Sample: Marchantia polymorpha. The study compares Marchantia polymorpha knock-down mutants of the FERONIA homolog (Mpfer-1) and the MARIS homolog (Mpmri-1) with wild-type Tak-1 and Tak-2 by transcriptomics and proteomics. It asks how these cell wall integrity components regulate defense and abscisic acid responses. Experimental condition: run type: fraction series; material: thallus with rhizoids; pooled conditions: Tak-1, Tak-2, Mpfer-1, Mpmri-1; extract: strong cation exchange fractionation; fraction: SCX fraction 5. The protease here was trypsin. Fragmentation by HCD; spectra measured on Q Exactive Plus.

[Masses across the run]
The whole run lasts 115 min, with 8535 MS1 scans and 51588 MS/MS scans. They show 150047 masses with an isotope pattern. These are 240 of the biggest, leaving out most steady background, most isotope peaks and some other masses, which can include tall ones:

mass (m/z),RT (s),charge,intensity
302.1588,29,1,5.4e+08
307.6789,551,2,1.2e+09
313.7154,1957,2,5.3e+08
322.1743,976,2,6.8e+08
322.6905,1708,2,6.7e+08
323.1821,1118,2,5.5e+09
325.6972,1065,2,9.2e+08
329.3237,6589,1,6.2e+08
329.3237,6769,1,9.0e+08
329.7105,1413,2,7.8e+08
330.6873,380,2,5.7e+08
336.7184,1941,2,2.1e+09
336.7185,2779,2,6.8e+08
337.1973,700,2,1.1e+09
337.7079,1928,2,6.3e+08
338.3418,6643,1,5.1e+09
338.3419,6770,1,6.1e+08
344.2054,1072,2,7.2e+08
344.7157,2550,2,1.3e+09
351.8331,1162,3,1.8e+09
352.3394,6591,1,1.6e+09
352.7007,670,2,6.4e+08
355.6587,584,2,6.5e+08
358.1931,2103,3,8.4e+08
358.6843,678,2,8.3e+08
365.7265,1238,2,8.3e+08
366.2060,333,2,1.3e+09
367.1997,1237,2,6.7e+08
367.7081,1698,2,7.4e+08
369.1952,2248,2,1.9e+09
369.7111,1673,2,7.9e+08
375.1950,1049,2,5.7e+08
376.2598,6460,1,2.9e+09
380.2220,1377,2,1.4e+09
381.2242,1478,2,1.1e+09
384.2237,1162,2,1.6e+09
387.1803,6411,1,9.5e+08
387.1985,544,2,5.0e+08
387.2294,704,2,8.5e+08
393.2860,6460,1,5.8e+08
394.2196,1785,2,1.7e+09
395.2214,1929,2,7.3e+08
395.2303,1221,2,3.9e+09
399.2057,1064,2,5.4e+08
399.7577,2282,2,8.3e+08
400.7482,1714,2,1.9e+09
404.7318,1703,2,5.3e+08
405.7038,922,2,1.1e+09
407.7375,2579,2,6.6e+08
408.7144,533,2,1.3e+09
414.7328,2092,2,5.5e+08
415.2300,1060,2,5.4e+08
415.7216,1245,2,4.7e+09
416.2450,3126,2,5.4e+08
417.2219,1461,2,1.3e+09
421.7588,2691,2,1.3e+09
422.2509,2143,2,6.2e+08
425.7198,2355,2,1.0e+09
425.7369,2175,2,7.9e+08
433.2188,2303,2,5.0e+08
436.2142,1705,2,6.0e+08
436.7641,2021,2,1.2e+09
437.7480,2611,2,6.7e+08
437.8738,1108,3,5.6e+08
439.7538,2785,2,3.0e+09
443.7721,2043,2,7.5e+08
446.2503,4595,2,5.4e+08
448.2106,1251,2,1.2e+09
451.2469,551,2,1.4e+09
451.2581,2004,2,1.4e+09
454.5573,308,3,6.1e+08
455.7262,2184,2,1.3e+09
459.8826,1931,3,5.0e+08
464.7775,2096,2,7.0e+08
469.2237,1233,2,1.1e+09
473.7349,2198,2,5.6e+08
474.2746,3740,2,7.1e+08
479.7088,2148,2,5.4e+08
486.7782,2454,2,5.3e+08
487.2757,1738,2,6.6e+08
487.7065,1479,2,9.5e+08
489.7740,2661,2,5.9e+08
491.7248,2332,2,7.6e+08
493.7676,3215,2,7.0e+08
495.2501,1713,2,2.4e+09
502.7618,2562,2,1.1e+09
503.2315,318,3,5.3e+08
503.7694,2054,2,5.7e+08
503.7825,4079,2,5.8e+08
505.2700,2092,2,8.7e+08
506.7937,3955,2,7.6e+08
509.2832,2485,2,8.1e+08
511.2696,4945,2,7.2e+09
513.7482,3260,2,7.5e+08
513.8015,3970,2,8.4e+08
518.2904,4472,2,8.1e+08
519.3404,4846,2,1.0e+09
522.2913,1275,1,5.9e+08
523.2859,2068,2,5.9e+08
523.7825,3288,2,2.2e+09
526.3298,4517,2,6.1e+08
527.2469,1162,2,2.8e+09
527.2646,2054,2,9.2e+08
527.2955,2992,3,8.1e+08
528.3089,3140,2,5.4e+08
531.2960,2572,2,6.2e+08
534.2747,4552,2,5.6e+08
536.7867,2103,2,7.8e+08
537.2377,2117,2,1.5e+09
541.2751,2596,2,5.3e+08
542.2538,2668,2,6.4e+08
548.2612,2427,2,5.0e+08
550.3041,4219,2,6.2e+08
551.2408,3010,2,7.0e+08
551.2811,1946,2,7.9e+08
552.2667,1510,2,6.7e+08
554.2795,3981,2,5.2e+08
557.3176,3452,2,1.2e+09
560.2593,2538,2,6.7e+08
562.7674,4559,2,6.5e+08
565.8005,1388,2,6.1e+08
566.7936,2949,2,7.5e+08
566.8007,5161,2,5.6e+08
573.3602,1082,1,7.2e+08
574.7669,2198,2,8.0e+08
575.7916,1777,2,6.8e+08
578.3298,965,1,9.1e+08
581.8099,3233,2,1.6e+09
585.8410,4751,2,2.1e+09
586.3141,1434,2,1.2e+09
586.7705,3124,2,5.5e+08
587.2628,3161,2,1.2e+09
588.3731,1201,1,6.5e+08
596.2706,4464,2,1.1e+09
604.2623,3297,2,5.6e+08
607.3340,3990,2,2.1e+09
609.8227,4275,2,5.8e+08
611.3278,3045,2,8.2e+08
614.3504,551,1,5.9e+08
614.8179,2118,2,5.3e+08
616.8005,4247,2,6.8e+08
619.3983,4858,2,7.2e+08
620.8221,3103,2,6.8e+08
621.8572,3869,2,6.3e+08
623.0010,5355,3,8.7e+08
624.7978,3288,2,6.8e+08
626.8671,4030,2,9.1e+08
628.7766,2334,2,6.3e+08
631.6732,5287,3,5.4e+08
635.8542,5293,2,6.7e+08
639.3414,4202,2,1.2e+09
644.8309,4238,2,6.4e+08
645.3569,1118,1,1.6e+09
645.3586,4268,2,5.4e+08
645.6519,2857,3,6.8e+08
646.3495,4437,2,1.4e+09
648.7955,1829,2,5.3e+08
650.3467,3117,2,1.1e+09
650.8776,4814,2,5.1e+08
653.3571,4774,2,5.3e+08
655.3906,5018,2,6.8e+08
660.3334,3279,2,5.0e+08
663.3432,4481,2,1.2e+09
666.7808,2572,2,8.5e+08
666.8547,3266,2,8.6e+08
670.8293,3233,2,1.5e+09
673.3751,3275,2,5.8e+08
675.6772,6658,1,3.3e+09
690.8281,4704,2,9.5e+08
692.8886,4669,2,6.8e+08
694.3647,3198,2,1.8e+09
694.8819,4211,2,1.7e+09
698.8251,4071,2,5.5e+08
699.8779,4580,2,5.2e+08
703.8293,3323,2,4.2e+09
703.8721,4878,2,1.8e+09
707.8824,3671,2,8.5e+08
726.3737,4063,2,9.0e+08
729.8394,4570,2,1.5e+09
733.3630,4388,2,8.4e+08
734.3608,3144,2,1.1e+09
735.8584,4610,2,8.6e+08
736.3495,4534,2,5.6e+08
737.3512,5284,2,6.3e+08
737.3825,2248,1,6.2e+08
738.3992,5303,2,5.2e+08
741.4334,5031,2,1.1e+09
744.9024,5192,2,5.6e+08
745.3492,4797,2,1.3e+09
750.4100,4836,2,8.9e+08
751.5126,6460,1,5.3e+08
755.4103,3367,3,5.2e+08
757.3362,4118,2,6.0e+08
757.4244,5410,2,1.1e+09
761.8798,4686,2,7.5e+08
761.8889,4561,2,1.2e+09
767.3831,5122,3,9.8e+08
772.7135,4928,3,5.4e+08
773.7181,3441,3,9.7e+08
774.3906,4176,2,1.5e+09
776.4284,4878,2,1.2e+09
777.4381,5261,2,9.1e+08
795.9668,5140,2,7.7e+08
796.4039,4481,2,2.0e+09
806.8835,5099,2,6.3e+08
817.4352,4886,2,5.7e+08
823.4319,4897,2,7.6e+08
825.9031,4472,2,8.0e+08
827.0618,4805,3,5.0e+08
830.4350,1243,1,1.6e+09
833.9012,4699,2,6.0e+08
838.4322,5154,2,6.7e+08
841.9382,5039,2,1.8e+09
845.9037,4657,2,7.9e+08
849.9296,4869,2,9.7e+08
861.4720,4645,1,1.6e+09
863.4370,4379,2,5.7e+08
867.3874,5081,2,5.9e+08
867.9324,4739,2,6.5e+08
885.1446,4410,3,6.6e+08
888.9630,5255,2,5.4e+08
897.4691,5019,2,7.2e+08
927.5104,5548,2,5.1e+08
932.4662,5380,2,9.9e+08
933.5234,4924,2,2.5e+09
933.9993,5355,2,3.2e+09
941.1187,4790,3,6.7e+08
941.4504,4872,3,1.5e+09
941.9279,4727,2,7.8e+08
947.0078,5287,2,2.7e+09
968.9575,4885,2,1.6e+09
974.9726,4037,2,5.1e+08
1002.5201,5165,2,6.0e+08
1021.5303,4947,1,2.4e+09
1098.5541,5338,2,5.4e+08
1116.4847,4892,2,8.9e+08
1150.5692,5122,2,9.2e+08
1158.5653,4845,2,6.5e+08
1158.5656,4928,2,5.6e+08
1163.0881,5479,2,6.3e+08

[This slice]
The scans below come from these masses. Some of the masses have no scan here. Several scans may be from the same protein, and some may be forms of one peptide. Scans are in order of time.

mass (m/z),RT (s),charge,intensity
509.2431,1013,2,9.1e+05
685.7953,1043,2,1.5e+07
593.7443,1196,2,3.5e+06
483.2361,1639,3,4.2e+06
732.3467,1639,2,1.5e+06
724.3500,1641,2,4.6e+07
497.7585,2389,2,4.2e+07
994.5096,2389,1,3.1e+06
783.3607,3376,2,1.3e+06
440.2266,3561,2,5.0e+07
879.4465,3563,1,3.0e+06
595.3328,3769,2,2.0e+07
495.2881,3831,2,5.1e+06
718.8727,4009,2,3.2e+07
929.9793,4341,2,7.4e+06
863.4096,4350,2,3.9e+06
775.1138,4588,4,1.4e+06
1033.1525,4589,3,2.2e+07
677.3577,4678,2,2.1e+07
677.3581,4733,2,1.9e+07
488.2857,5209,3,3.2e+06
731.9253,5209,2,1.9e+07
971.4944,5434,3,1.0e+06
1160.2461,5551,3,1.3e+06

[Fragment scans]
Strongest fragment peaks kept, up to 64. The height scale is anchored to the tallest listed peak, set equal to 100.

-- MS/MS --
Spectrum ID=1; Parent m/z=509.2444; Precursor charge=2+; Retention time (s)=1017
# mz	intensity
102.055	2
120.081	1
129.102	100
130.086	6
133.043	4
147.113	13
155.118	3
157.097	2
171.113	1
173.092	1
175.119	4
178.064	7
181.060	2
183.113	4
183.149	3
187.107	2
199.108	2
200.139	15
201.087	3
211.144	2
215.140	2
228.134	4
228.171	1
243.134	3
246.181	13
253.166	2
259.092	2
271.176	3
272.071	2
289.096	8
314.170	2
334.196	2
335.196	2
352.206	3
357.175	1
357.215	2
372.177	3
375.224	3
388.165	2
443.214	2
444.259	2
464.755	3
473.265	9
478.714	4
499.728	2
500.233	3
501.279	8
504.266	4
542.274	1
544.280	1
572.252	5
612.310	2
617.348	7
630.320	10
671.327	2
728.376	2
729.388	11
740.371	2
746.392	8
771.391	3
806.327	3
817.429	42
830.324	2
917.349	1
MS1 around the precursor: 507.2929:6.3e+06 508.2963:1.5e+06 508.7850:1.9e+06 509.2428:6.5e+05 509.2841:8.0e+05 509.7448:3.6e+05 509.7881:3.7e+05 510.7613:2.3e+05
Fragment matches: y1 +R = 175.119, y4 +PAT = 444.259, y5 +G = 501.279, y6 +E = 630.320, y7 +V = 729.388, b2 +C[Carbamidomethyl]Q = 289.096, b3 +V = 388.165, y6-H2O = 612.310, b2-NH3 = 272.071, a1 = 133.043, precursor-H2O++ = 500.233, E immonium = 102.055
Leading candidate: C[Carbamidomethyl]QVEGPATR
Estimated probability: 0.90
Source protein: Trafficking protein particle complex subunit 11 (AXG93_163s1320, A0A176VC64)
Further peaks fit a co-eluting peptide: AKAEIEEVK, charge 2, m/z 508.78; its peaks: y1 = 147.113, b2 = 200.139, y2 = 246.181, b3 = 271.176, y3 = 375.224, y4 = 504.266, y5 = 617.348, y6 = 746.392, b7 = 771.391, y7 = 817.429

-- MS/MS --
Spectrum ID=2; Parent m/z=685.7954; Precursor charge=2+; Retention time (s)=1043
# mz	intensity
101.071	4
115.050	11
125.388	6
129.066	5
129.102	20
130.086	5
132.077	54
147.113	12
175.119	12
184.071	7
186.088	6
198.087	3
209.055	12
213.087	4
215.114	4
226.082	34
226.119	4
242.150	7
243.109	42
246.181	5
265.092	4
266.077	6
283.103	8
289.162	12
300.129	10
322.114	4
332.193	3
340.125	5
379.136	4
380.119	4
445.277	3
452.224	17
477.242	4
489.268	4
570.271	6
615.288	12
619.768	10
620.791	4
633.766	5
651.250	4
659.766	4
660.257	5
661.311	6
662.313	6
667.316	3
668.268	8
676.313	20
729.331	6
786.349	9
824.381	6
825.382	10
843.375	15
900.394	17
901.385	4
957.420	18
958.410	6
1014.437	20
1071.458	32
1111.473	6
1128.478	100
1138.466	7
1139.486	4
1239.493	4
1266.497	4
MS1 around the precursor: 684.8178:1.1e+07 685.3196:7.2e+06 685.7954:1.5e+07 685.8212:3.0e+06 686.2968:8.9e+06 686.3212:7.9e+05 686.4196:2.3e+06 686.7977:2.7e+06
Fragment matches: y1 +R = 175.119, y2 +N = 289.162, y3 +Y = 452.224, y4 +Y = 615.288, y5 +N = 729.331, y6 +G = 786.349, y7 +G = 843.375, y8 +G = 900.394, y9 +G = 957.420, y10 +G = 1014.437, y11 +G = 1071.458, y12 +G = 1128.478, b2 +NQ = 243.109, b3 +G = 300.129, b2-NH3 = 226.082, b3-NH3 = 283.103, b4-NH3 = 340.125, a2 = 215.114, internal GG = 115.050, internal QG = 186.088, Q immonium = 101.071
Leading candidate: NQGGGGGGGNYYNR
Estimated probability: 0.99
Source protein: Eukaryotic translation initiation factor 3 subunit C (AXG93_1247s1120, A0A176WN22)

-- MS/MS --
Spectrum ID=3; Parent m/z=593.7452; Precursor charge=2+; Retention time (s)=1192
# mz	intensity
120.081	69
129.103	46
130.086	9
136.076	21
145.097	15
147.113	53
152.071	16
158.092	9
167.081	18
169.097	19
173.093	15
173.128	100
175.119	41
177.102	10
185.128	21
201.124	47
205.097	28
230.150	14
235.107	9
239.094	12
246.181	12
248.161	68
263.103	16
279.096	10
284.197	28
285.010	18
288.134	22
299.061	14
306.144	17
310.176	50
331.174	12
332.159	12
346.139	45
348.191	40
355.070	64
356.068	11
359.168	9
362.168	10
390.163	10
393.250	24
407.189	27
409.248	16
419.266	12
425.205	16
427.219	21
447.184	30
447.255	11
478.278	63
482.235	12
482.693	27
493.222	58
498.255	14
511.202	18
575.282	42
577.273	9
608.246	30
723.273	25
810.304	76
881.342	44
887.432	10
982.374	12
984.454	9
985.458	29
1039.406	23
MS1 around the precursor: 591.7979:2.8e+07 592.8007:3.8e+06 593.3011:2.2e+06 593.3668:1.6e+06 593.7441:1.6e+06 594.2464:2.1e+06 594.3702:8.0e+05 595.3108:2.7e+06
Fragment matches: y1 +R = 175.119, y4 +GTC[Carbamidomethyl] = 493.222, y5 +D = 608.246, y6 +D = 723.273, y7 +S = 810.304, y8 +A = 881.342, y10 +GT = 1039.406, b2 +FG = 205.097, b3 +T = 306.144, y1-NH3 = 158.092, y9-H2O++ = 482.693, y10-H2O++ = 511.202, b3-H2O = 288.134, b4-H2O = 359.168, a2 = 177.102, F immonium = 120.081
Leading candidate: FGTASDDGTC[Carbamidomethyl]R
Estimated probability: 0.99
Source protein: Uncharacterized protein (Mp_6g16090, A0AAF6BSK7)

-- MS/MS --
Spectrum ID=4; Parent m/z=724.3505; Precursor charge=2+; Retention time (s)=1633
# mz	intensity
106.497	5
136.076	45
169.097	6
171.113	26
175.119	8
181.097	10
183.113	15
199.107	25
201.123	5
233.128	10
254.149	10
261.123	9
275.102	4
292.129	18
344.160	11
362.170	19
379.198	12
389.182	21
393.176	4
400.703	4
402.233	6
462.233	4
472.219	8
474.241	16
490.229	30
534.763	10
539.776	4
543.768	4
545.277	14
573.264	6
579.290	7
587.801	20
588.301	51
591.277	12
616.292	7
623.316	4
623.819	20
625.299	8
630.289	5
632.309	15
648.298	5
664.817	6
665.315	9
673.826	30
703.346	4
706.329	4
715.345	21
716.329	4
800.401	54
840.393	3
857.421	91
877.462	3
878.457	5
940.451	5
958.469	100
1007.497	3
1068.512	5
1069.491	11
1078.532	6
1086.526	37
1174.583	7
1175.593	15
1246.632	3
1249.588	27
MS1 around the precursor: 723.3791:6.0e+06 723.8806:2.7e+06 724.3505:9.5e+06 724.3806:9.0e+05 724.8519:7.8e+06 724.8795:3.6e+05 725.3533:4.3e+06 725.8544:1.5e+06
Fragment matches: y1 +R = 175.119, y5 = 474.241, y6 +A = 545.277, y7 +S = 632.309, y8 +A = 703.346, y9 +P = 800.401, y9++ = 400.703, y10 +G = 857.421, y11 +T = 958.469, y12 +Q = 1086.526, y12++ = 543.768, y13 +Y = 1249.588, y13++ = 625.299, y14++ +P = 673.826, b2 +TP = 199.107, b3 +Y = 362.170, b4 +Q = 490.229, b5 +T = 591.277, b6 +G = 648.298, y10-NH3 = 840.393, y11-H2O = 940.451, y12-H2O = 1068.512, y12-NH3 = 1069.491, y12-H2O++ = 534.763, y13-H2O++ = 616.292, y14-H2O++ = 664.817, y14-NH3++ = 665.315, b2-H2O = 181.097, b3-H2O = 344.160, b4-H2O = 472.219, b5-H2O = 573.264, b6-H2O = 630.289, a2 = 171.113, a4 = 462.233, precursor-H2O++ = 715.345, internal PA = 169.097, internal PY-CO = 233.128, internal PY = 261.123, internal YQ = 292.129, internal PYQ = 389.182, internal YQT = 393.176, Y immonium = 136.076
Leading candidate: TPYQTGPASAGGANR
Estimated probability: 0.99
Source protein: Eukaryotic translation initiation factor 3 subunit C (AXG93_1247s1120, A0A176WN22)

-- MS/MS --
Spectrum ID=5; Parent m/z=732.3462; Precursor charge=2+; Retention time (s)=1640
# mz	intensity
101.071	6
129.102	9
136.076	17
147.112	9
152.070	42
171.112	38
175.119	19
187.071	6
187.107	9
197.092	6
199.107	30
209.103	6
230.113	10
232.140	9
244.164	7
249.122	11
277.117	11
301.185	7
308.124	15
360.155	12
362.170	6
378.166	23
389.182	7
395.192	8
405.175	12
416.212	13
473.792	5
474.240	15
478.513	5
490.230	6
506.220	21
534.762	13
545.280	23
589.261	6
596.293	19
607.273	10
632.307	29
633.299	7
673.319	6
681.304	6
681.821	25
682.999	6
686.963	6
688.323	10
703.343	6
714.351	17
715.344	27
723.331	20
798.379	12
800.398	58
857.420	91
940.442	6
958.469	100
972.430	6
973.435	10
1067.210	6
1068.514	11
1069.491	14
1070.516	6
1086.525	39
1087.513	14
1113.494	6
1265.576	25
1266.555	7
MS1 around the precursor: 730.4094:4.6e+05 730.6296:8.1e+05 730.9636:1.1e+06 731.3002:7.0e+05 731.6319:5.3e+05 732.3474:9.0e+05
Fragment matches: none made
Leading candidate: unassigned

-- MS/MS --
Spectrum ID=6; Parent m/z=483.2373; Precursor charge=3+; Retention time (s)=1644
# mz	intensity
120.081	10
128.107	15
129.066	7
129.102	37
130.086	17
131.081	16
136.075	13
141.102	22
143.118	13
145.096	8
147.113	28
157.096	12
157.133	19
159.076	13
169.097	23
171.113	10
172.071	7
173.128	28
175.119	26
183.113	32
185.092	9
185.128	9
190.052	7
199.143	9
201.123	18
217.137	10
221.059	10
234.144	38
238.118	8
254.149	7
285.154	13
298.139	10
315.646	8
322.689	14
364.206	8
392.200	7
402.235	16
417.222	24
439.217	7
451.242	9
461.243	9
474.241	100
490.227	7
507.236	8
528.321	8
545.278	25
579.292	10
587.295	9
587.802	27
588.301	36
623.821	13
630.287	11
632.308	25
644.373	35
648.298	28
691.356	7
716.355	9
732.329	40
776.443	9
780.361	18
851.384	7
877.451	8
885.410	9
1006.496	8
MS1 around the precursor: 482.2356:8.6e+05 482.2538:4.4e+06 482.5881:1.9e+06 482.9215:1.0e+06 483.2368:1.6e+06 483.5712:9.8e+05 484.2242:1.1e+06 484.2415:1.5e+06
The same neutral mass as scan 4, in a different charge state and at about the same time. Recurring here: scan 4's b4, b6, y1, y5, y6 and y7.
Fragment matches: y1 +R = 175.119, y4 +GAN = 417.222, y5 +G = 474.241, y6 +A = 545.278, y7 +S = 632.308, b4 = 490.227, b6 +TG = 648.298, b6-H2O = 630.287, b9-H2O = 885.410, a2 = 171.113, Y immonium = 136.075
Leading candidate: TPYQTGPASAGGANR
Estimated probability: 0.99
Source protein: Eukaryotic translation initiation factor 3 subunit C (AXG93_1247s1120, A0A176WN22)

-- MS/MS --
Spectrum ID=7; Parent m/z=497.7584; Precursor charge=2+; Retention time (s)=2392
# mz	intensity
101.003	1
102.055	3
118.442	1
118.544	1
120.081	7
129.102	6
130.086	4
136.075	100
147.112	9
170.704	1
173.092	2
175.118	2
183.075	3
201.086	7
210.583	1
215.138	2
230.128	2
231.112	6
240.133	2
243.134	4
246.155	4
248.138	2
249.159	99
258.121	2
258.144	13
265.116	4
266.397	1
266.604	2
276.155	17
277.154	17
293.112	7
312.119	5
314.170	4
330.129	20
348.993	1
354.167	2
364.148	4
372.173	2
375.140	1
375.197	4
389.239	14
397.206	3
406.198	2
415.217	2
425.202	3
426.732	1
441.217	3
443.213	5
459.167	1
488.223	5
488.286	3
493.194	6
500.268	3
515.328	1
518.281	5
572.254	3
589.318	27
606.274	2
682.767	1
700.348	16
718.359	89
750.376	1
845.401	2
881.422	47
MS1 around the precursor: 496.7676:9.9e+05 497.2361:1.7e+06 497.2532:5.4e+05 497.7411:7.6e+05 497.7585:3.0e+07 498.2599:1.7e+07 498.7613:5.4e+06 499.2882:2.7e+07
Fragment matches: y1 +K = 147.112, y2 +E = 276.155, y3 +I = 389.239, y4 +E = 518.281, y5 +A = 589.318, y6 +E = 718.359, y7 +Y = 881.422, y7++ = 441.217, b2 +LY = 277.154, b3 +E = 406.198, b5 +AE = 606.274, y1-H2O = 129.102, y1-NH3 = 130.086, y2-H2O = 258.144, y4-H2O = 500.268, y6-H2O = 700.348, a2 = 249.159, internal EA-CO = 173.092, internal EA-H2O = 183.075, internal EA = 201.086, internal EI-CO = 215.138, internal EI = 243.134, internal YE-CO = 265.116, internal YE = 293.112, internal EAE-H2O = 312.119, internal AEI = 314.170, internal EAE = 330.129, internal EIE-H2O = 354.167, internal YEA = 364.148, internal EIE = 372.173, internal EAEI = 443.213, internal YEAE = 493.194, E immonium = 102.055, Y immonium = 136.075
Leading candidate: LYEAEIEK
Estimated probability: 0.99
Source protein: Eukaryotic translation initiation factor 3 subunit C (AXG93_1247s1120, A0A176WN22)

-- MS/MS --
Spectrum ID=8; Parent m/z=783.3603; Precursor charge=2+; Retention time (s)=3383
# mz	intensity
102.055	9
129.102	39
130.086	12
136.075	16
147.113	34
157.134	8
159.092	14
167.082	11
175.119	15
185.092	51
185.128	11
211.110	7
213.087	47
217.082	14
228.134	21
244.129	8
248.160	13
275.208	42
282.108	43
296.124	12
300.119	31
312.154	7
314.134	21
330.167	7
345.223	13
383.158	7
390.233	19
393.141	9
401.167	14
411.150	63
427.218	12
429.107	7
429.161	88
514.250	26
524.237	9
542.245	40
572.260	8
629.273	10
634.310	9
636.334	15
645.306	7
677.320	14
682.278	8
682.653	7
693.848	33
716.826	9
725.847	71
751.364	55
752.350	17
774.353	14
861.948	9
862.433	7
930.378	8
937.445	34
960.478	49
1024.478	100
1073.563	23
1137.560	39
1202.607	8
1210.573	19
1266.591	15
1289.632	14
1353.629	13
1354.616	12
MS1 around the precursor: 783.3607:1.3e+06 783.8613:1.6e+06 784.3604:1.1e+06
Fragment matches: y1 +K = 147.113, y2 +K = 275.208, y3 +D = 390.233, y5 +M[Oxidation]V = 636.334, y6 +D = 751.364, y7 +W = 937.445, y8 +S = 1024.478, y9 +I = 1137.560, y10 +E = 1266.591, y11 +S = 1353.629, y11++ = 677.320, y12++ +P = 725.847, b2 +DP = 213.087, b3 +S = 300.119, b4 +E = 429.161, b5 +I = 542.245, b6 +S = 629.273, b8 +WD = 930.378, y1-H2O = 129.102, y1-NH3 = 130.086, y8-CH4SO = 960.478, y9-CH4SO = 1073.563, y10-CH4SO = 1202.607, y11-CH4SO = 1289.632, y12-CH4SO++ = 693.848, b3-H2O = 282.108, b4-H2O = 411.150, b5-H2O = 524.237, a2 = 185.092, a4 = 401.167, a5 = 514.250, precursor-H2O++ = 774.353, internal SE = 217.082, internal DK = 244.129, internal PSE-H2O = 296.124, internal SEI-H2O = 312.154, internal PSE = 314.134, internal SEI = 330.167, internal PSEI = 427.218, E immonium = 102.055, W immonium = 159.092
Leading candidate: DPSEISWDM[Oxidation]VDKK
Estimated probability: 0.99
Source protein: Eukaryotic translation initiation factor 3 subunit C (AXG93_1247s1120, A0A176WN22)

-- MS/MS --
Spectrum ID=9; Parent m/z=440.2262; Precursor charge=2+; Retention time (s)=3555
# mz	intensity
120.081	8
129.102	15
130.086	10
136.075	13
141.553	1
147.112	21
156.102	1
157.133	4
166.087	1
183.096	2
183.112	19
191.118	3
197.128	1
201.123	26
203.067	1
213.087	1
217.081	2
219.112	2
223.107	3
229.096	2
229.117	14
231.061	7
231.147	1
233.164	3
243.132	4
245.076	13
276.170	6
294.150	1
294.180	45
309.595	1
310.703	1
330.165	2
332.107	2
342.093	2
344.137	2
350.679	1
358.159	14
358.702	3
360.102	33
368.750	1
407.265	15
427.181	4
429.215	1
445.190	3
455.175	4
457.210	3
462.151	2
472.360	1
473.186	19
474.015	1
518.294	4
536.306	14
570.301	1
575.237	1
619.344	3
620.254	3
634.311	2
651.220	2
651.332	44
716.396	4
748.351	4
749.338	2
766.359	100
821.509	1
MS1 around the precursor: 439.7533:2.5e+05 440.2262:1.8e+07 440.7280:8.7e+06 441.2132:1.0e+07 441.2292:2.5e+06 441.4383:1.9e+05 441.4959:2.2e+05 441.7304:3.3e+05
Fragment matches: y1 +K = 147.112, y2 +F = 294.180, y3 +L = 407.265, y4 +E = 536.306, y5 +D = 651.332, y6 +D = 766.359, b2 +LD = 229.117, b4 +DE = 473.186, y1-H2O = 129.102, y1-NH3 = 130.086, y2-H2O = 276.170, y4-H2O = 518.294, y5-NH3 = 634.311, y6-H2O = 748.351, y6-NH3 = 749.338, b4-H2O = 455.175, a2 = 201.123, a4 = 445.190, internal DD-CO = 203.067, internal DE-CO = 217.081, internal DD = 231.061, internal EL = 243.132, internal DE = 245.076, internal DDE-H2O = 342.093, internal DEL = 358.159, internal DDE = 360.102, F immonium = 120.081
Leading candidate: LDDELFK
Estimated probability: 0.99
Source protein: Eukaryotic translation initiation factor 3 subunit C (AXG93_1247s1120, A0A176WN22)

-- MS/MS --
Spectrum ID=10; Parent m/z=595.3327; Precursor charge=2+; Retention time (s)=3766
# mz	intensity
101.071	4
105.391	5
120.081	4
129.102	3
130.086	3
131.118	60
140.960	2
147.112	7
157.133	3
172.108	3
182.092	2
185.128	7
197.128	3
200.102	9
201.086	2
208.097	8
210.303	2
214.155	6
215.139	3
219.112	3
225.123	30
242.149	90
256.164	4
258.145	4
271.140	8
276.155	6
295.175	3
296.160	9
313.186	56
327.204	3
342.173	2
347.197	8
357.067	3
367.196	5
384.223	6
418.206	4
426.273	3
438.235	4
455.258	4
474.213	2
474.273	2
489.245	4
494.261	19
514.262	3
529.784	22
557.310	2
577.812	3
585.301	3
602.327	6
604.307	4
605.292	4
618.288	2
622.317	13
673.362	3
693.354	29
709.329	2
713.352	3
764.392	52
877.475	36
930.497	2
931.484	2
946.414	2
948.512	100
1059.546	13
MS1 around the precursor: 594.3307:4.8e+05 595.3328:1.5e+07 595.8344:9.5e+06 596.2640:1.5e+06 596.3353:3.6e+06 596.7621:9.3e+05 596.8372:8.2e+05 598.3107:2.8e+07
Fragment matches: y1 +K = 147.112, y2 +E = 276.155, y4 +FA = 494.261, y5 +Q = 622.317, y6 +A = 693.354, y7 +A = 764.392, y8 +L = 877.475, y9 +A = 948.512, b2 +LQ = 242.149, b3 +A = 313.186, b4 +L = 426.273, y1-H2O = 129.102, y1-NH3 = 130.086, y2-H2O = 258.145, y5-H2O = 604.307, y5-NH3 = 605.292, y9-H2O = 930.497, y9-NH3 = 931.484, y10-NH3 = 1059.546, y10-H2O++ = 529.784, b2-NH3 = 225.123, b3-H2O = 295.175, b3-NH3 = 296.160, a2 = 214.155, internal AL-CO = 157.133, internal QA-CO = 172.108, internal AL = 185.128, internal QA = 200.102, internal AE = 201.086, internal FA = 219.112, internal ALA = 256.164, internal AAQ = 271.140, internal ALAA = 327.204, internal QALA = 384.223, internal AAQF = 418.206, Q immonium = 101.071, F immonium = 120.081
Leading candidate: LQALAAQFAEK
Estimated probability: 0.99
Source protein: Eukaryotic translation initiation factor 3 subunit C (AXG93_1247s1120, A0A176WN22)

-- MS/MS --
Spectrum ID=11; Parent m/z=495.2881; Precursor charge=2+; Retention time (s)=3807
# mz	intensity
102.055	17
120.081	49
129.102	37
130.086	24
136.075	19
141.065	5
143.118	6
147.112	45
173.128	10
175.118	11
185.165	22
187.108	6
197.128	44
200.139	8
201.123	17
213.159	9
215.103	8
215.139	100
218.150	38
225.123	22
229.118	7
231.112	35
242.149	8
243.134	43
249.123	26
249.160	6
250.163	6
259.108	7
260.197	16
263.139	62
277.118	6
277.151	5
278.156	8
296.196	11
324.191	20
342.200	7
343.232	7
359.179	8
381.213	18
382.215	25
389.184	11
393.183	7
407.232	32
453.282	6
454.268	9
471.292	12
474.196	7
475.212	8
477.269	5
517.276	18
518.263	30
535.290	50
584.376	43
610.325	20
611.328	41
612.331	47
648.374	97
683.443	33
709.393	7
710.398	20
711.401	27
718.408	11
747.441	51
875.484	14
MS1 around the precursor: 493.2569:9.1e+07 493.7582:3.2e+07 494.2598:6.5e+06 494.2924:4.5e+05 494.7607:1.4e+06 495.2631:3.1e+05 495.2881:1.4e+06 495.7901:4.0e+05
Fragment matches: y1 +K = 147.112, y2 +L = 260.197, y3 +M[Oxidation] = 407.232, y4 +Q = 535.290, y5 +L = 648.374, y6 +V = 747.441, b2 +EL = 243.134, b3 +V = 342.200, y1-H2O = 129.102, y1-NH3 = 130.086, y3-CH4SO = 343.232, y4-CH4SO = 471.292, y4-H2O = 517.276, y4-NH3 = 518.263, y5-CH4SO = 584.376, y6-CH4SO = 683.443, b2-H2O = 225.123, b3-H2O = 324.191, a1 = 102.055, a2 = 215.139, internal LQM[Oxidation] = 389.184
Leading candidate: ELVLQM[Oxidation]LK
Estimated probability: 0.99
Source protein: Eukaryotic translation initiation factor 3 subunit C (AXG93_1247s1120, A0A176WN22)

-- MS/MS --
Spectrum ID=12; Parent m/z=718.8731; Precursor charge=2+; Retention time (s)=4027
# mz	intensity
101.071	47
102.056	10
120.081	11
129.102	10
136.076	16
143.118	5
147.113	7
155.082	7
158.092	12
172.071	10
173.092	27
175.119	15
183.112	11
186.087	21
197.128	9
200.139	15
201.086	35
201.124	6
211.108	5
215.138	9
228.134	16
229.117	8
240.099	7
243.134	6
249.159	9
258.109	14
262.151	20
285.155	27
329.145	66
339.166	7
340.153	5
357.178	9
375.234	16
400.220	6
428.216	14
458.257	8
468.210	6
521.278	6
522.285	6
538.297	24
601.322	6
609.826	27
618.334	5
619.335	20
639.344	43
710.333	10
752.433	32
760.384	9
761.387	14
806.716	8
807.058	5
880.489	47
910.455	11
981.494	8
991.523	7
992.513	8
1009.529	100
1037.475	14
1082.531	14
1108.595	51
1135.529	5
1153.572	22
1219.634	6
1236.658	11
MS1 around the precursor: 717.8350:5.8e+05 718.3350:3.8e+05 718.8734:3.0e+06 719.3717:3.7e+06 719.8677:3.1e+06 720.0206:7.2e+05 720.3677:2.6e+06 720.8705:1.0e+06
Fragment matches: y1 +R = 175.119, y2 +S = 262.151, y3 +L = 375.234, y4 +Y = 538.297, y5 +T = 639.344, y6 +L = 752.433, y7 +Q = 880.489, y8 +E = 1009.529, y9 +V = 1108.595, y10 +Q = 1236.658, b2 +AE = 201.086, b3 +Q = 329.145, b4 +V = 428.216, y1-NH3 = 158.092, y8-H2O = 991.523, y10-NH3 = 1219.634, y10-H2O++ = 609.826, a2 = 173.092, a4 = 400.220, internal LS-H2O = 183.112, internal LT-H2O = 197.128, internal QV-CO = 200.139, internal LS = 201.124, internal VE-H2O = 211.108, internal LT = 215.138, internal QV = 228.134, internal VE = 229.117, internal EQ-H2O = 240.099, internal EQ = 258.109, internal EQV-H2O = 339.166, internal EQV = 357.178, Q immonium = 101.071, E immonium = 102.056, Y immonium = 136.076
Leading candidate: AEQVEQLTYLSR
Estimated probability: 0.99
Source protein: Eukaryotic translation initiation factor 3 subunit C (AXG93_1247s1120, A0A176WN22)

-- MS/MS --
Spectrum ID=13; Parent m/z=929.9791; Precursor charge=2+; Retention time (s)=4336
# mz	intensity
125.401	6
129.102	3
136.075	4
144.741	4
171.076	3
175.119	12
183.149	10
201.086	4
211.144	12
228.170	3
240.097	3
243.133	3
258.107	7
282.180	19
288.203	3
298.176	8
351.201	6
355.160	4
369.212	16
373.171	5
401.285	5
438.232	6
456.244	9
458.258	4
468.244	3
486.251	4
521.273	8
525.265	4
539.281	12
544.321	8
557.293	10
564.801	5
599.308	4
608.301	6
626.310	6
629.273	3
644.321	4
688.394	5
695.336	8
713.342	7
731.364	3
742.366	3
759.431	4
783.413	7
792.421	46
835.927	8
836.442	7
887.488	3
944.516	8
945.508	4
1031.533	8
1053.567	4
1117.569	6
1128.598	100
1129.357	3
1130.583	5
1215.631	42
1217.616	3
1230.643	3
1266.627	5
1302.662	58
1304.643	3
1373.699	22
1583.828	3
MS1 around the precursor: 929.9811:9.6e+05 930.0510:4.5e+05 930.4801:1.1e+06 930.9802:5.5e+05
Fragment matches: y1 +R = 175.119, y2 +L = 288.203, y3 +L = 401.285, y6 +SAE = 688.394, y7 +A = 759.431, y9 +GA = 887.488, y10 +G = 944.516, y11 +S = 1031.533, y12 +P = 1128.598, y12++ = 564.801, y13 +S = 1215.631, y14 +S = 1302.662, y15 +A = 1373.699, y17 +PL = 1583.828, y17++ = 792.421, y18++ +S = 835.927, b4 = 373.171, b5 +L = 486.251, b6 +A = 557.293, b7 +S = 644.321, b8 +S = 731.364, y13-H2O++ = 599.308, y17-H2O++ = 783.413, b2-H2O = 171.076, b3-H2O = 258.107, b4-H2O = 355.160, b5-H2O = 468.244, b6-H2O = 539.281, b7-H2O = 626.310, b8-H2O = 713.342, a5 = 458.258, internal PL-CO = 183.149, internal AE = 201.086, internal PL = 211.144, internal EL = 243.133, internal PLA = 282.180, internal SPL = 298.176, internal SPLA = 369.212, internal PLASS = 456.244
Leading candidate: STSPLASSPSGGAASAELLR
Estimated probability: 0.99
Source protein: Trafficking protein particle complex subunit 11 (AXG93_163s1320, A0A176VC64)

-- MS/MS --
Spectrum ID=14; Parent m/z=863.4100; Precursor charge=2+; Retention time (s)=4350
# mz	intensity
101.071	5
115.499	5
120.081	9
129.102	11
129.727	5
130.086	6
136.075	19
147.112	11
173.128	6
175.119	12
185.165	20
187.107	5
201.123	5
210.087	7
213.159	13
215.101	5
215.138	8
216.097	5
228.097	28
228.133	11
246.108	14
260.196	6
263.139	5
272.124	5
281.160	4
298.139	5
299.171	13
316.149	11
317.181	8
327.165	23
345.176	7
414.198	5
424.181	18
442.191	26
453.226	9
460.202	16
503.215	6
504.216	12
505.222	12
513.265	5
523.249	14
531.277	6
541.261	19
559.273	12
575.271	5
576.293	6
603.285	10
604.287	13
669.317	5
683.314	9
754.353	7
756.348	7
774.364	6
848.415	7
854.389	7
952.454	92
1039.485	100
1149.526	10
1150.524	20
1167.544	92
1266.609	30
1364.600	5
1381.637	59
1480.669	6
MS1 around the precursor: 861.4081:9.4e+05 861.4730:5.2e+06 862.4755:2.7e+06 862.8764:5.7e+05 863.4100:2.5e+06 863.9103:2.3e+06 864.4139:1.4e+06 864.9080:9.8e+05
Fragment matches: y1 +R = 175.119, y3 +FM = 453.226, y5 +TE = 683.314, y6 +A = 754.353, y8 +PT = 952.454, y9 +S = 1039.485, y10 +Q = 1167.544, y11 +V = 1266.609, y12 +D = 1381.637, b3 +GST = 246.108, b4 +V = 345.176, b5 +D = 460.202, b6 +V = 559.273, b8 +QS = 774.364, y10-H2O = 1149.526, y10-NH3 = 1150.524, y10-H2O++ = 575.271, y12-NH3 = 1364.600, b3-H2O = 228.097, b4-H2O = 327.165, b5-H2O = 442.191, b6-H2O = 541.261, b7-H2O = 669.317, b8-H2O = 756.348, a4 = 317.181, a6 = 531.277, internal TV-CO = 173.128, internal VD-CO = 187.107, internal TV = 201.123, internal VD = 215.101, internal QS = 216.097, internal VQ = 228.133, internal TVD-H2O = 298.139, internal TVD = 316.149, internal QSPT = 414.198, Q immonium = 101.071, F immonium = 120.081
Leading candidate: GSTVDVQSPTATEFMR
Estimated probability: 0.99
Source protein: Trafficking protein particle complex subunit 11 (AXG93_163s1320, A0A176VC64)

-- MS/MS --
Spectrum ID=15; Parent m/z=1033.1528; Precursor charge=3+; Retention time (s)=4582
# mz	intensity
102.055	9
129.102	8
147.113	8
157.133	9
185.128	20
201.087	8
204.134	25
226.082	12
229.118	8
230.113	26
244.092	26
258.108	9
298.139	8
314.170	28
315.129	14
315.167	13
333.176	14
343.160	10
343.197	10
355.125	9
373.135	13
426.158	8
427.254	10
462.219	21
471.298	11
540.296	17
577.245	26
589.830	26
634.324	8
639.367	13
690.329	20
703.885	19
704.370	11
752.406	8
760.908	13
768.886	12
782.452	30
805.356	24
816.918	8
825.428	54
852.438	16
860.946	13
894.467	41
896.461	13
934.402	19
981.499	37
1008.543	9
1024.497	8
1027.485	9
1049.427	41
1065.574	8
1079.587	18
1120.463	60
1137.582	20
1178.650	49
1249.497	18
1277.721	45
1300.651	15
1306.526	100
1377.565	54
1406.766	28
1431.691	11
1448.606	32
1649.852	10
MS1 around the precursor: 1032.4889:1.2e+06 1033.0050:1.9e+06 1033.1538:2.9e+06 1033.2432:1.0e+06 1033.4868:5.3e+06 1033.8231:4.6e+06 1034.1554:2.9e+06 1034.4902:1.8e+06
Fragment matches: y1 +K = 147.113, y2 +G = 204.134, y3 +E = 333.176, y4 +E = 462.219, y5 +D = 577.245, y6 +L = 690.329, y7 +D = 805.356, y8 +E = 934.402, y9 +D = 1049.427, y10 +A = 1120.463, y11 +E = 1249.497, y12 +G = 1306.526, y13 +A = 1377.565, y14 +A = 1448.606, b2 +LA = 185.128, b3 +E = 314.170, b4 +I = 427.254, b7 +QAR = 782.452, b9 +PE = 1008.543, b10 +A = 1079.587, b10++ = 540.296, b11 +V = 1178.650, b11++ = 589.830, b12 +V = 1277.721, b12++ = 639.367, b13 +E = 1406.766, b13++ = 703.885, b14++ +N = 760.908, b15 +E = 1649.852, b15++ = 825.428, b16++ +A = 860.946, b17++ +A = 896.461, y1-H2O = 129.102, y3-H2O = 315.167, b15-NH3++ = 816.918, b16-NH3++ = 852.438, a2 = 157.133, precursor-NH3+++ = 1027.485, internal AE = 201.087, internal EN-H2O = 226.082, internal VE = 229.118, internal EN = 244.092, internal AGE = 258.108, internal PEA = 298.139, internal NEA = 315.129, internal VEN = 343.160, internal ENE-H2O = 355.125, internal ENE = 373.135, E immonium = 102.055
Leading candidate: LAEIQARPEAVVENEAAGEADEDLDEEGK
Estimated probability: 0.99
Source protein: Eukaryotic translation initiation factor 3 subunit C (AXG93_1247s1120, A0A176WN22)

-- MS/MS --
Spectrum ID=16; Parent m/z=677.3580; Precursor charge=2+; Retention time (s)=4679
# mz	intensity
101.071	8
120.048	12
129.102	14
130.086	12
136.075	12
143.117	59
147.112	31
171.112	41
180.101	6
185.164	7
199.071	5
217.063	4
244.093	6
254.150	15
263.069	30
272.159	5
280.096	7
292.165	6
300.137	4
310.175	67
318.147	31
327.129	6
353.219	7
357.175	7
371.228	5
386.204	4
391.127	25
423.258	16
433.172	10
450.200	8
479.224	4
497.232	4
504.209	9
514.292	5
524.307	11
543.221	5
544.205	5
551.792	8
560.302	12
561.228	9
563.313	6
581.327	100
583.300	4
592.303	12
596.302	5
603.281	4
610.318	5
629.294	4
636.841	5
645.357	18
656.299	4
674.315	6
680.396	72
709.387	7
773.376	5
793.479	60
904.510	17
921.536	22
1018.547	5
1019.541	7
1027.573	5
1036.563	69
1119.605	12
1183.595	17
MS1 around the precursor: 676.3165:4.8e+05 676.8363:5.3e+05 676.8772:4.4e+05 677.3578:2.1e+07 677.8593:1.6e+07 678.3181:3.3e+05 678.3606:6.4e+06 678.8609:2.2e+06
Fragment matches: y1 +K = 147.112, y2 +Y = 310.175, y3 +I = 423.258, y4 +T = 524.307, y5 +G = 581.327, y6 +V = 680.396, y7 +L = 793.479, y8 +Q = 921.536, y9 +D = 1036.563, y10 +M[Oxidation] = 1183.595, y10++ = 592.303, b2 +GL = 171.112, b3 +M[Oxidation] = 318.147, b4 +D = 433.172, b5 +Q = 561.228, b6 +L = 674.315, b7 +V = 773.376, y1-H2O = 129.102, y1-NH3 = 130.086, y2-H2O = 292.165, y5-H2O = 563.313, y8-NH3 = 904.510, y9-H2O = 1018.547, y9-NH3 = 1019.541, y10-CH4SO = 1119.605, y10-CH4SO++ = 560.302, y10-H2O++ = 583.300, b3-CH4SO = 254.150, b3-H2O = 300.137, b5-CH4SO = 497.232, b5-H2O = 543.221, b5-NH3 = 544.205, b6-CH4SO = 610.318, b6-H2O = 656.299, b7-CH4SO = 709.387, a2 = 143.117, precursor-CH4SO++ = 645.357, internal DQ = 244.093, internal M[Oxidation]D = 263.069, internal GTI = 272.159, internal DQL = 357.175, internal LVGT = 371.228, internal M[Oxidation]DQ = 391.127, internal LM[Oxidation]DQ = 504.209, Q immonium = 101.071, Y immonium = 136.075
Leading candidate: GLM[Oxidation]DQLVGTIYK
Estimated probability: 0.99
Source protein: Eukaryotic translation initiation factor 3 subunit C (AXG93_1247s1120, A0A176WN22)

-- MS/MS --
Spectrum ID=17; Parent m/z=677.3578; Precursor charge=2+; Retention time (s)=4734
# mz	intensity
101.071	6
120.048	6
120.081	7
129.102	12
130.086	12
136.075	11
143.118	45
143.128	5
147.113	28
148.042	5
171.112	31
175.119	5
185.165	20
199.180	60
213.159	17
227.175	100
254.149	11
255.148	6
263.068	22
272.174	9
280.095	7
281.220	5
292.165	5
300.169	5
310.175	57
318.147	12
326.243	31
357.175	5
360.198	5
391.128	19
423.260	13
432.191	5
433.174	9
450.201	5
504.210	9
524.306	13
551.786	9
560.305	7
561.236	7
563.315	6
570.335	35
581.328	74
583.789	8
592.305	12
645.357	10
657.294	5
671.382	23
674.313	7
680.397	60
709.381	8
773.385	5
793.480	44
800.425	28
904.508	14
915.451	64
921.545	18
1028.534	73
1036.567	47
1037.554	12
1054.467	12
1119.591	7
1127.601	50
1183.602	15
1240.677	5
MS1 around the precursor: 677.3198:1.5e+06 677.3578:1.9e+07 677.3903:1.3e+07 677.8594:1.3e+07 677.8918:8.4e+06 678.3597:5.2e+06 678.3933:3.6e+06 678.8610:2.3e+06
Same precursor as scan 16. Shared peaks include scan 16's y4, y5, y6, y7, y8, y9, y10 and y10++.
Fragment matches: y1 +K = 147.113, y2 +Y = 310.175, y3 +I = 423.260, y4 +T = 524.306, y5 +G = 581.328, y6 +V = 680.397, y7 +L = 793.480, y8 +Q = 921.545, y9 +D = 1036.567, y10 +M[Oxidation] = 1183.602, y10++ = 592.305, b2 +GL = 171.112, b3 +M[Oxidation] = 318.147, b4 +D = 433.174, b5 +Q = 561.236, b6 +L = 674.313, b7 +V = 773.385, y1-H2O = 129.102, y1-NH3 = 130.086, y2-H2O = 292.165, y5-H2O = 563.315, y8-NH3 = 904.508, y10-CH4SO++ = 560.305, y10-NH3++ = 583.789, b3-CH4SO = 254.149, b6-NH3 = 657.294, a2 = 143.118, precursor-CH4SO++ = 645.357, internal LV-CO = 185.165, internal LV = 213.159, internal M[Oxidation]D = 263.068, internal DQL = 357.175, internal M[Oxidation]DQ = 391.128, internal LM[Oxidation]DQ = 504.210, Q immonium = 101.071, Y immonium = 136.075
Leading candidate: GLM[Oxidation]DQLVGTIYK
Estimated probability: 0.99
Source protein: Eukaryotic translation initiation factor 3 subunit C (AXG93_1247s1120, A0A176WN22)
Further peaks fit a co-eluting peptide: ILVLDETPIGQR, charge 2, m/z 677.39; its peaks: y1 = 175.119, b2 = 227.175, b3 = 326.243, y3 = 360.198, y5 = 570.335, y6 = 671.382, y7 = 800.425, y8 = 915.451, y9 = 1028.534, y10 = 1127.601

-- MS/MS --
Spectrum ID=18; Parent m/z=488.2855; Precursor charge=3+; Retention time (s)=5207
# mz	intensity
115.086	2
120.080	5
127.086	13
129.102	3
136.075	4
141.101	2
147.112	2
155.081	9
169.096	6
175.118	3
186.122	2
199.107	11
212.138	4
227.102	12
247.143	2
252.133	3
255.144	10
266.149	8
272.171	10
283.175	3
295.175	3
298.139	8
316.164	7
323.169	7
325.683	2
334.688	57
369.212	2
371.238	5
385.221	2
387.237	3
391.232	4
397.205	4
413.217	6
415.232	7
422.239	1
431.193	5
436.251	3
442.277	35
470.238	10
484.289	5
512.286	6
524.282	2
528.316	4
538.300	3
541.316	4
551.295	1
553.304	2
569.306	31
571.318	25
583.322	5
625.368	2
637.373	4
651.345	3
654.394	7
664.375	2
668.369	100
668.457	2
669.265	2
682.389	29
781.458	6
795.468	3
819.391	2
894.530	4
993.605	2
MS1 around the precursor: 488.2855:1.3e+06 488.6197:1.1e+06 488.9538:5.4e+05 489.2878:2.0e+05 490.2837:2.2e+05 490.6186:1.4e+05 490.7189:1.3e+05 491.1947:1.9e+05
Fragment matches: y1 +R = 175.118, y2 +P = 272.171, y3 +V = 371.238, y3++ = 186.122, y4 +A = 442.277, y5 +E = 571.318, y6 +P = 668.369, y6++ = 334.688, y7 +I = 781.458, y7++ = 391.232, y8 +I = 894.530, y9 +V = 993.605, b2 +GP = 155.081, b3 +P = 252.133, b4 +A = 323.169, b5 +F = 470.238, b6 +V = 569.306, b7 +I = 682.389, b8 +I = 795.468, y2-NH3 = 255.144, y5-H2O = 553.304, y6-NH3 = 651.345, y6-H2O++ = 325.683, b6-H2O = 551.295, b7-H2O = 664.375, a2 = 127.086, a4 = 295.175, a7 = 654.394, internal PA-CO = 141.101, internal PA = 169.096, internal PE-CO = 199.107, internal PE = 227.102, internal FV = 247.143, internal PPA = 266.149, internal PEA = 298.139, internal PAF = 316.164, internal PEAV = 397.205, internal PPAF = 413.217, internal PAFV = 415.232, internal PPAFV = 512.286, internal PAFVI = 528.316, internal PPAFVI = 625.368, F immonium = 120.080
Leading candidate: GPPAFVIIPEAVPR
Estimated probability: 0.99
Source protein: Eukaryotic translation initiation factor 3 subunit C (AXG93_1247s1120, A0A176WN22)

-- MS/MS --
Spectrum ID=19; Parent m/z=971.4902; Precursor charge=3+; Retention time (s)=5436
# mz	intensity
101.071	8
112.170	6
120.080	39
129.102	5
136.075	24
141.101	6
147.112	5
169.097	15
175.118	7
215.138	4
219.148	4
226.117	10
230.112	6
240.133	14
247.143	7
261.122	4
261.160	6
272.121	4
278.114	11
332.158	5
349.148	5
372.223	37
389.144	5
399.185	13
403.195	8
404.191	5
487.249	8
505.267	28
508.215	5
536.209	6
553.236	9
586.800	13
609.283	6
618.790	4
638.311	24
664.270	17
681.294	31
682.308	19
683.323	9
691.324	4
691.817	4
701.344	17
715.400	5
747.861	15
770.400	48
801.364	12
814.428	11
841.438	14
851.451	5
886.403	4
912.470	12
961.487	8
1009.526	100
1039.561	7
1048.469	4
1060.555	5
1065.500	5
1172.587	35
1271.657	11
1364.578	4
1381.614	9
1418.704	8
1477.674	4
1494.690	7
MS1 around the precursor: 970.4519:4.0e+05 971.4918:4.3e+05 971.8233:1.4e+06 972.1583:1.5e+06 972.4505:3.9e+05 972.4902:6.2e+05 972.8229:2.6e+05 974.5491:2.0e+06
Fragment matches: y1 +K = 147.112, y3 +PQ = 372.223, y4 +D = 487.249, y7 +PSV = 770.400, y8 +A = 841.438, y9 +A = 912.470, y10 +P = 1009.526, y10++ = 505.267, y11 +Y = 1172.587, y11++ = 586.800, y12 +V = 1271.657, b2 +YN = 278.114, b3 +A = 349.148, b5 +GF = 553.236, b6 +Q = 681.294, b10 = 1065.500, y1-H2O = 129.102, y13-NH3++ = 701.344, b4-NH3 = 389.144, b5-NH3 = 536.209, b6-NH3 = 664.270, b10-NH3 = 1048.469, b14-NH3 = 1477.674, internal PA-CO = 141.101, internal PA = 169.097, internal FV-CO = 219.148, internal QP = 226.117, internal TQ = 230.112, internal PAA = 240.133, internal FV = 247.143, internal YP = 261.122, internal LF = 261.160, internal PSS = 272.121, internal YPA = 332.158, internal PSVD = 399.185, internal YPAA = 403.195, internal AGFQ = 404.191, Q immonium = 101.071, F immonium = 120.080, Y immonium = 136.075
Leading candidate: YNAGFQPSSLSTQLFVYPAAPSVDPQK
Estimated probability: 0.99
Source protein: Trafficking protein particle complex subunit 11 (AXG93_163s1320, A0A176VC64)

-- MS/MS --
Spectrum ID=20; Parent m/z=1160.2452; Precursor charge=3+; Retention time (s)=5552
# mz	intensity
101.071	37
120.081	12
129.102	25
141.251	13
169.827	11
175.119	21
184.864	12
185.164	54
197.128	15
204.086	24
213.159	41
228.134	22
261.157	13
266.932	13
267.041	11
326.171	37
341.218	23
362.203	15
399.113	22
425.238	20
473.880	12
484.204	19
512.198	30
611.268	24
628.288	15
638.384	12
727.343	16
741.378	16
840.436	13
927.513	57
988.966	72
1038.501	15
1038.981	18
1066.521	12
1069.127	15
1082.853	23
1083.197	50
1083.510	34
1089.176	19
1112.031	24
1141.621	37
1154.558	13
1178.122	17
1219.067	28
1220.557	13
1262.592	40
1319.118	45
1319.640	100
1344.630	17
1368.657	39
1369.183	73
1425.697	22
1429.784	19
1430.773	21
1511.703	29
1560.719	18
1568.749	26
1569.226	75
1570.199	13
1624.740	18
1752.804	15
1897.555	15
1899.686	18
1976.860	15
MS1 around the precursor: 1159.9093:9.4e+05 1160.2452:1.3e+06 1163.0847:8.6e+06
Fragment matches: none made
Leading candidate: no confident match

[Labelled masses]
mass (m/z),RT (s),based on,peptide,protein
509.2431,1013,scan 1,C[Carbamidomethyl]QVEGPATR,Trafficking protein particle complex subunit 11 (A0A176VC64)
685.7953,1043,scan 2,NQGGGGGGGNYYNR,Eukaryotic translation initiation factor 3 subunit C (A0A176WN22)
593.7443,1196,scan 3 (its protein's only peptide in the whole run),FGTASDDGTC[Carbamidomethyl]R,Uncharacterized protein (A0AAF6BSK7) (rests on one peptide)
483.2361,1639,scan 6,TPYQTGPASAGGANR,Eukaryotic translation initiation factor 3 subunit C (A0A176WN22)
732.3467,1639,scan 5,not assigned,-
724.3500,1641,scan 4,TPYQTGPASAGGANR,Eukaryotic translation initiation factor 3 subunit C (A0A176WN22)
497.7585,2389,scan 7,LYEAEIEK,Eukaryotic translation initiation factor 3 subunit C (A0A176WN22)
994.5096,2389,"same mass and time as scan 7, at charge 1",LYEAEIEK,Eukaryotic translation initiation factor 3 subunit C (A0A176WN22)
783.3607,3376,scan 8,DPSEISWDM[Oxidation]VDKK,Eukaryotic translation initiation factor 3 subunit C (A0A176WN22)
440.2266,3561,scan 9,LDDELFK,Eukaryotic translation initiation factor 3 subunit C (A0A176WN22)
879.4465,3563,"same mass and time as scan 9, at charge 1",LDDELFK,Eukaryotic translation initiation factor 3 subunit C (A0A176WN22)
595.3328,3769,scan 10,LQALAAQFAEK,Eukaryotic translation initiation factor 3 subunit C (A0A176WN22)
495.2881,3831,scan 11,ELVLQM[Oxidation]LK,Eukaryotic translation initiation factor 3 subunit C (A0A176WN22)
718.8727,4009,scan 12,AEQVEQLTYLSR,Eukaryotic translation initiation factor 3 subunit C (A0A176WN22)
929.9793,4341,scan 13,STSPLASSPSGGAASAELLR,Trafficking protein particle complex subunit 11 (A0A176VC64)
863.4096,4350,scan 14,GSTVDVQSPTATEFMR,Trafficking protein particle complex subunit 11 (A0A176VC64)
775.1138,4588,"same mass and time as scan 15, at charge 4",LAEIQARPEAVVENEAAGEADEDLDEEGK,Eukaryotic translation initiation factor 3 subunit C (A0A176WN22)
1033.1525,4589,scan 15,LAEIQARPEAVVENEAAGEADEDLDEEGK,Eukaryotic translation initiation factor 3 subunit C (A0A176WN22)
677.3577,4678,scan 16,GLM[Oxidation]DQLVGTIYK,Eukaryotic translation initiation factor 3 subunit C (A0A176WN22)
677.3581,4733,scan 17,GLM[Oxidation]DQLVGTIYK,Eukaryotic translation initiation factor 3 subunit C (A0A176WN22)
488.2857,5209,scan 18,GPPAFVIIPEAVPR,Eukaryotic translation initiation factor 3 subunit C (A0A176WN22)
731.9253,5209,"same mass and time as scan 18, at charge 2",GPPAFVIIPEAVPR,Eukaryotic translation initiation factor 3 subunit C (A0A176WN22)
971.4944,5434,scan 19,YNAGFQPSSLSTQLFVYPAAPSVDPQK,Trafficking protein particle complex subunit 11 (A0A176VC64)
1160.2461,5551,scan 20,not assigned,-

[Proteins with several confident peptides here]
- Scans 1, 13, 14 and 19: 4 peptides of Trafficking protein particle complex subunit 11 (AXG93_163s1320, A0A176VC64). These scans cover residues 410-425, 730-738, 828-847 and 1169-1195 of its 1207 residues.
- Scans 2, 4, 6, 7, 8, 9, 10, 11, 12, 15, 16, 17 and 18: 11 peptides of Eukaryotic translation initiation factor 3 subunit C (AXG93_1247s1120, A0A176WN22). These scans cover residues 165-172, 244-256, 272-283, 375-381, 448-476, 486-499, 509-520, 731-738, 810-820, 900-913 and 948-962 of its 981 residues.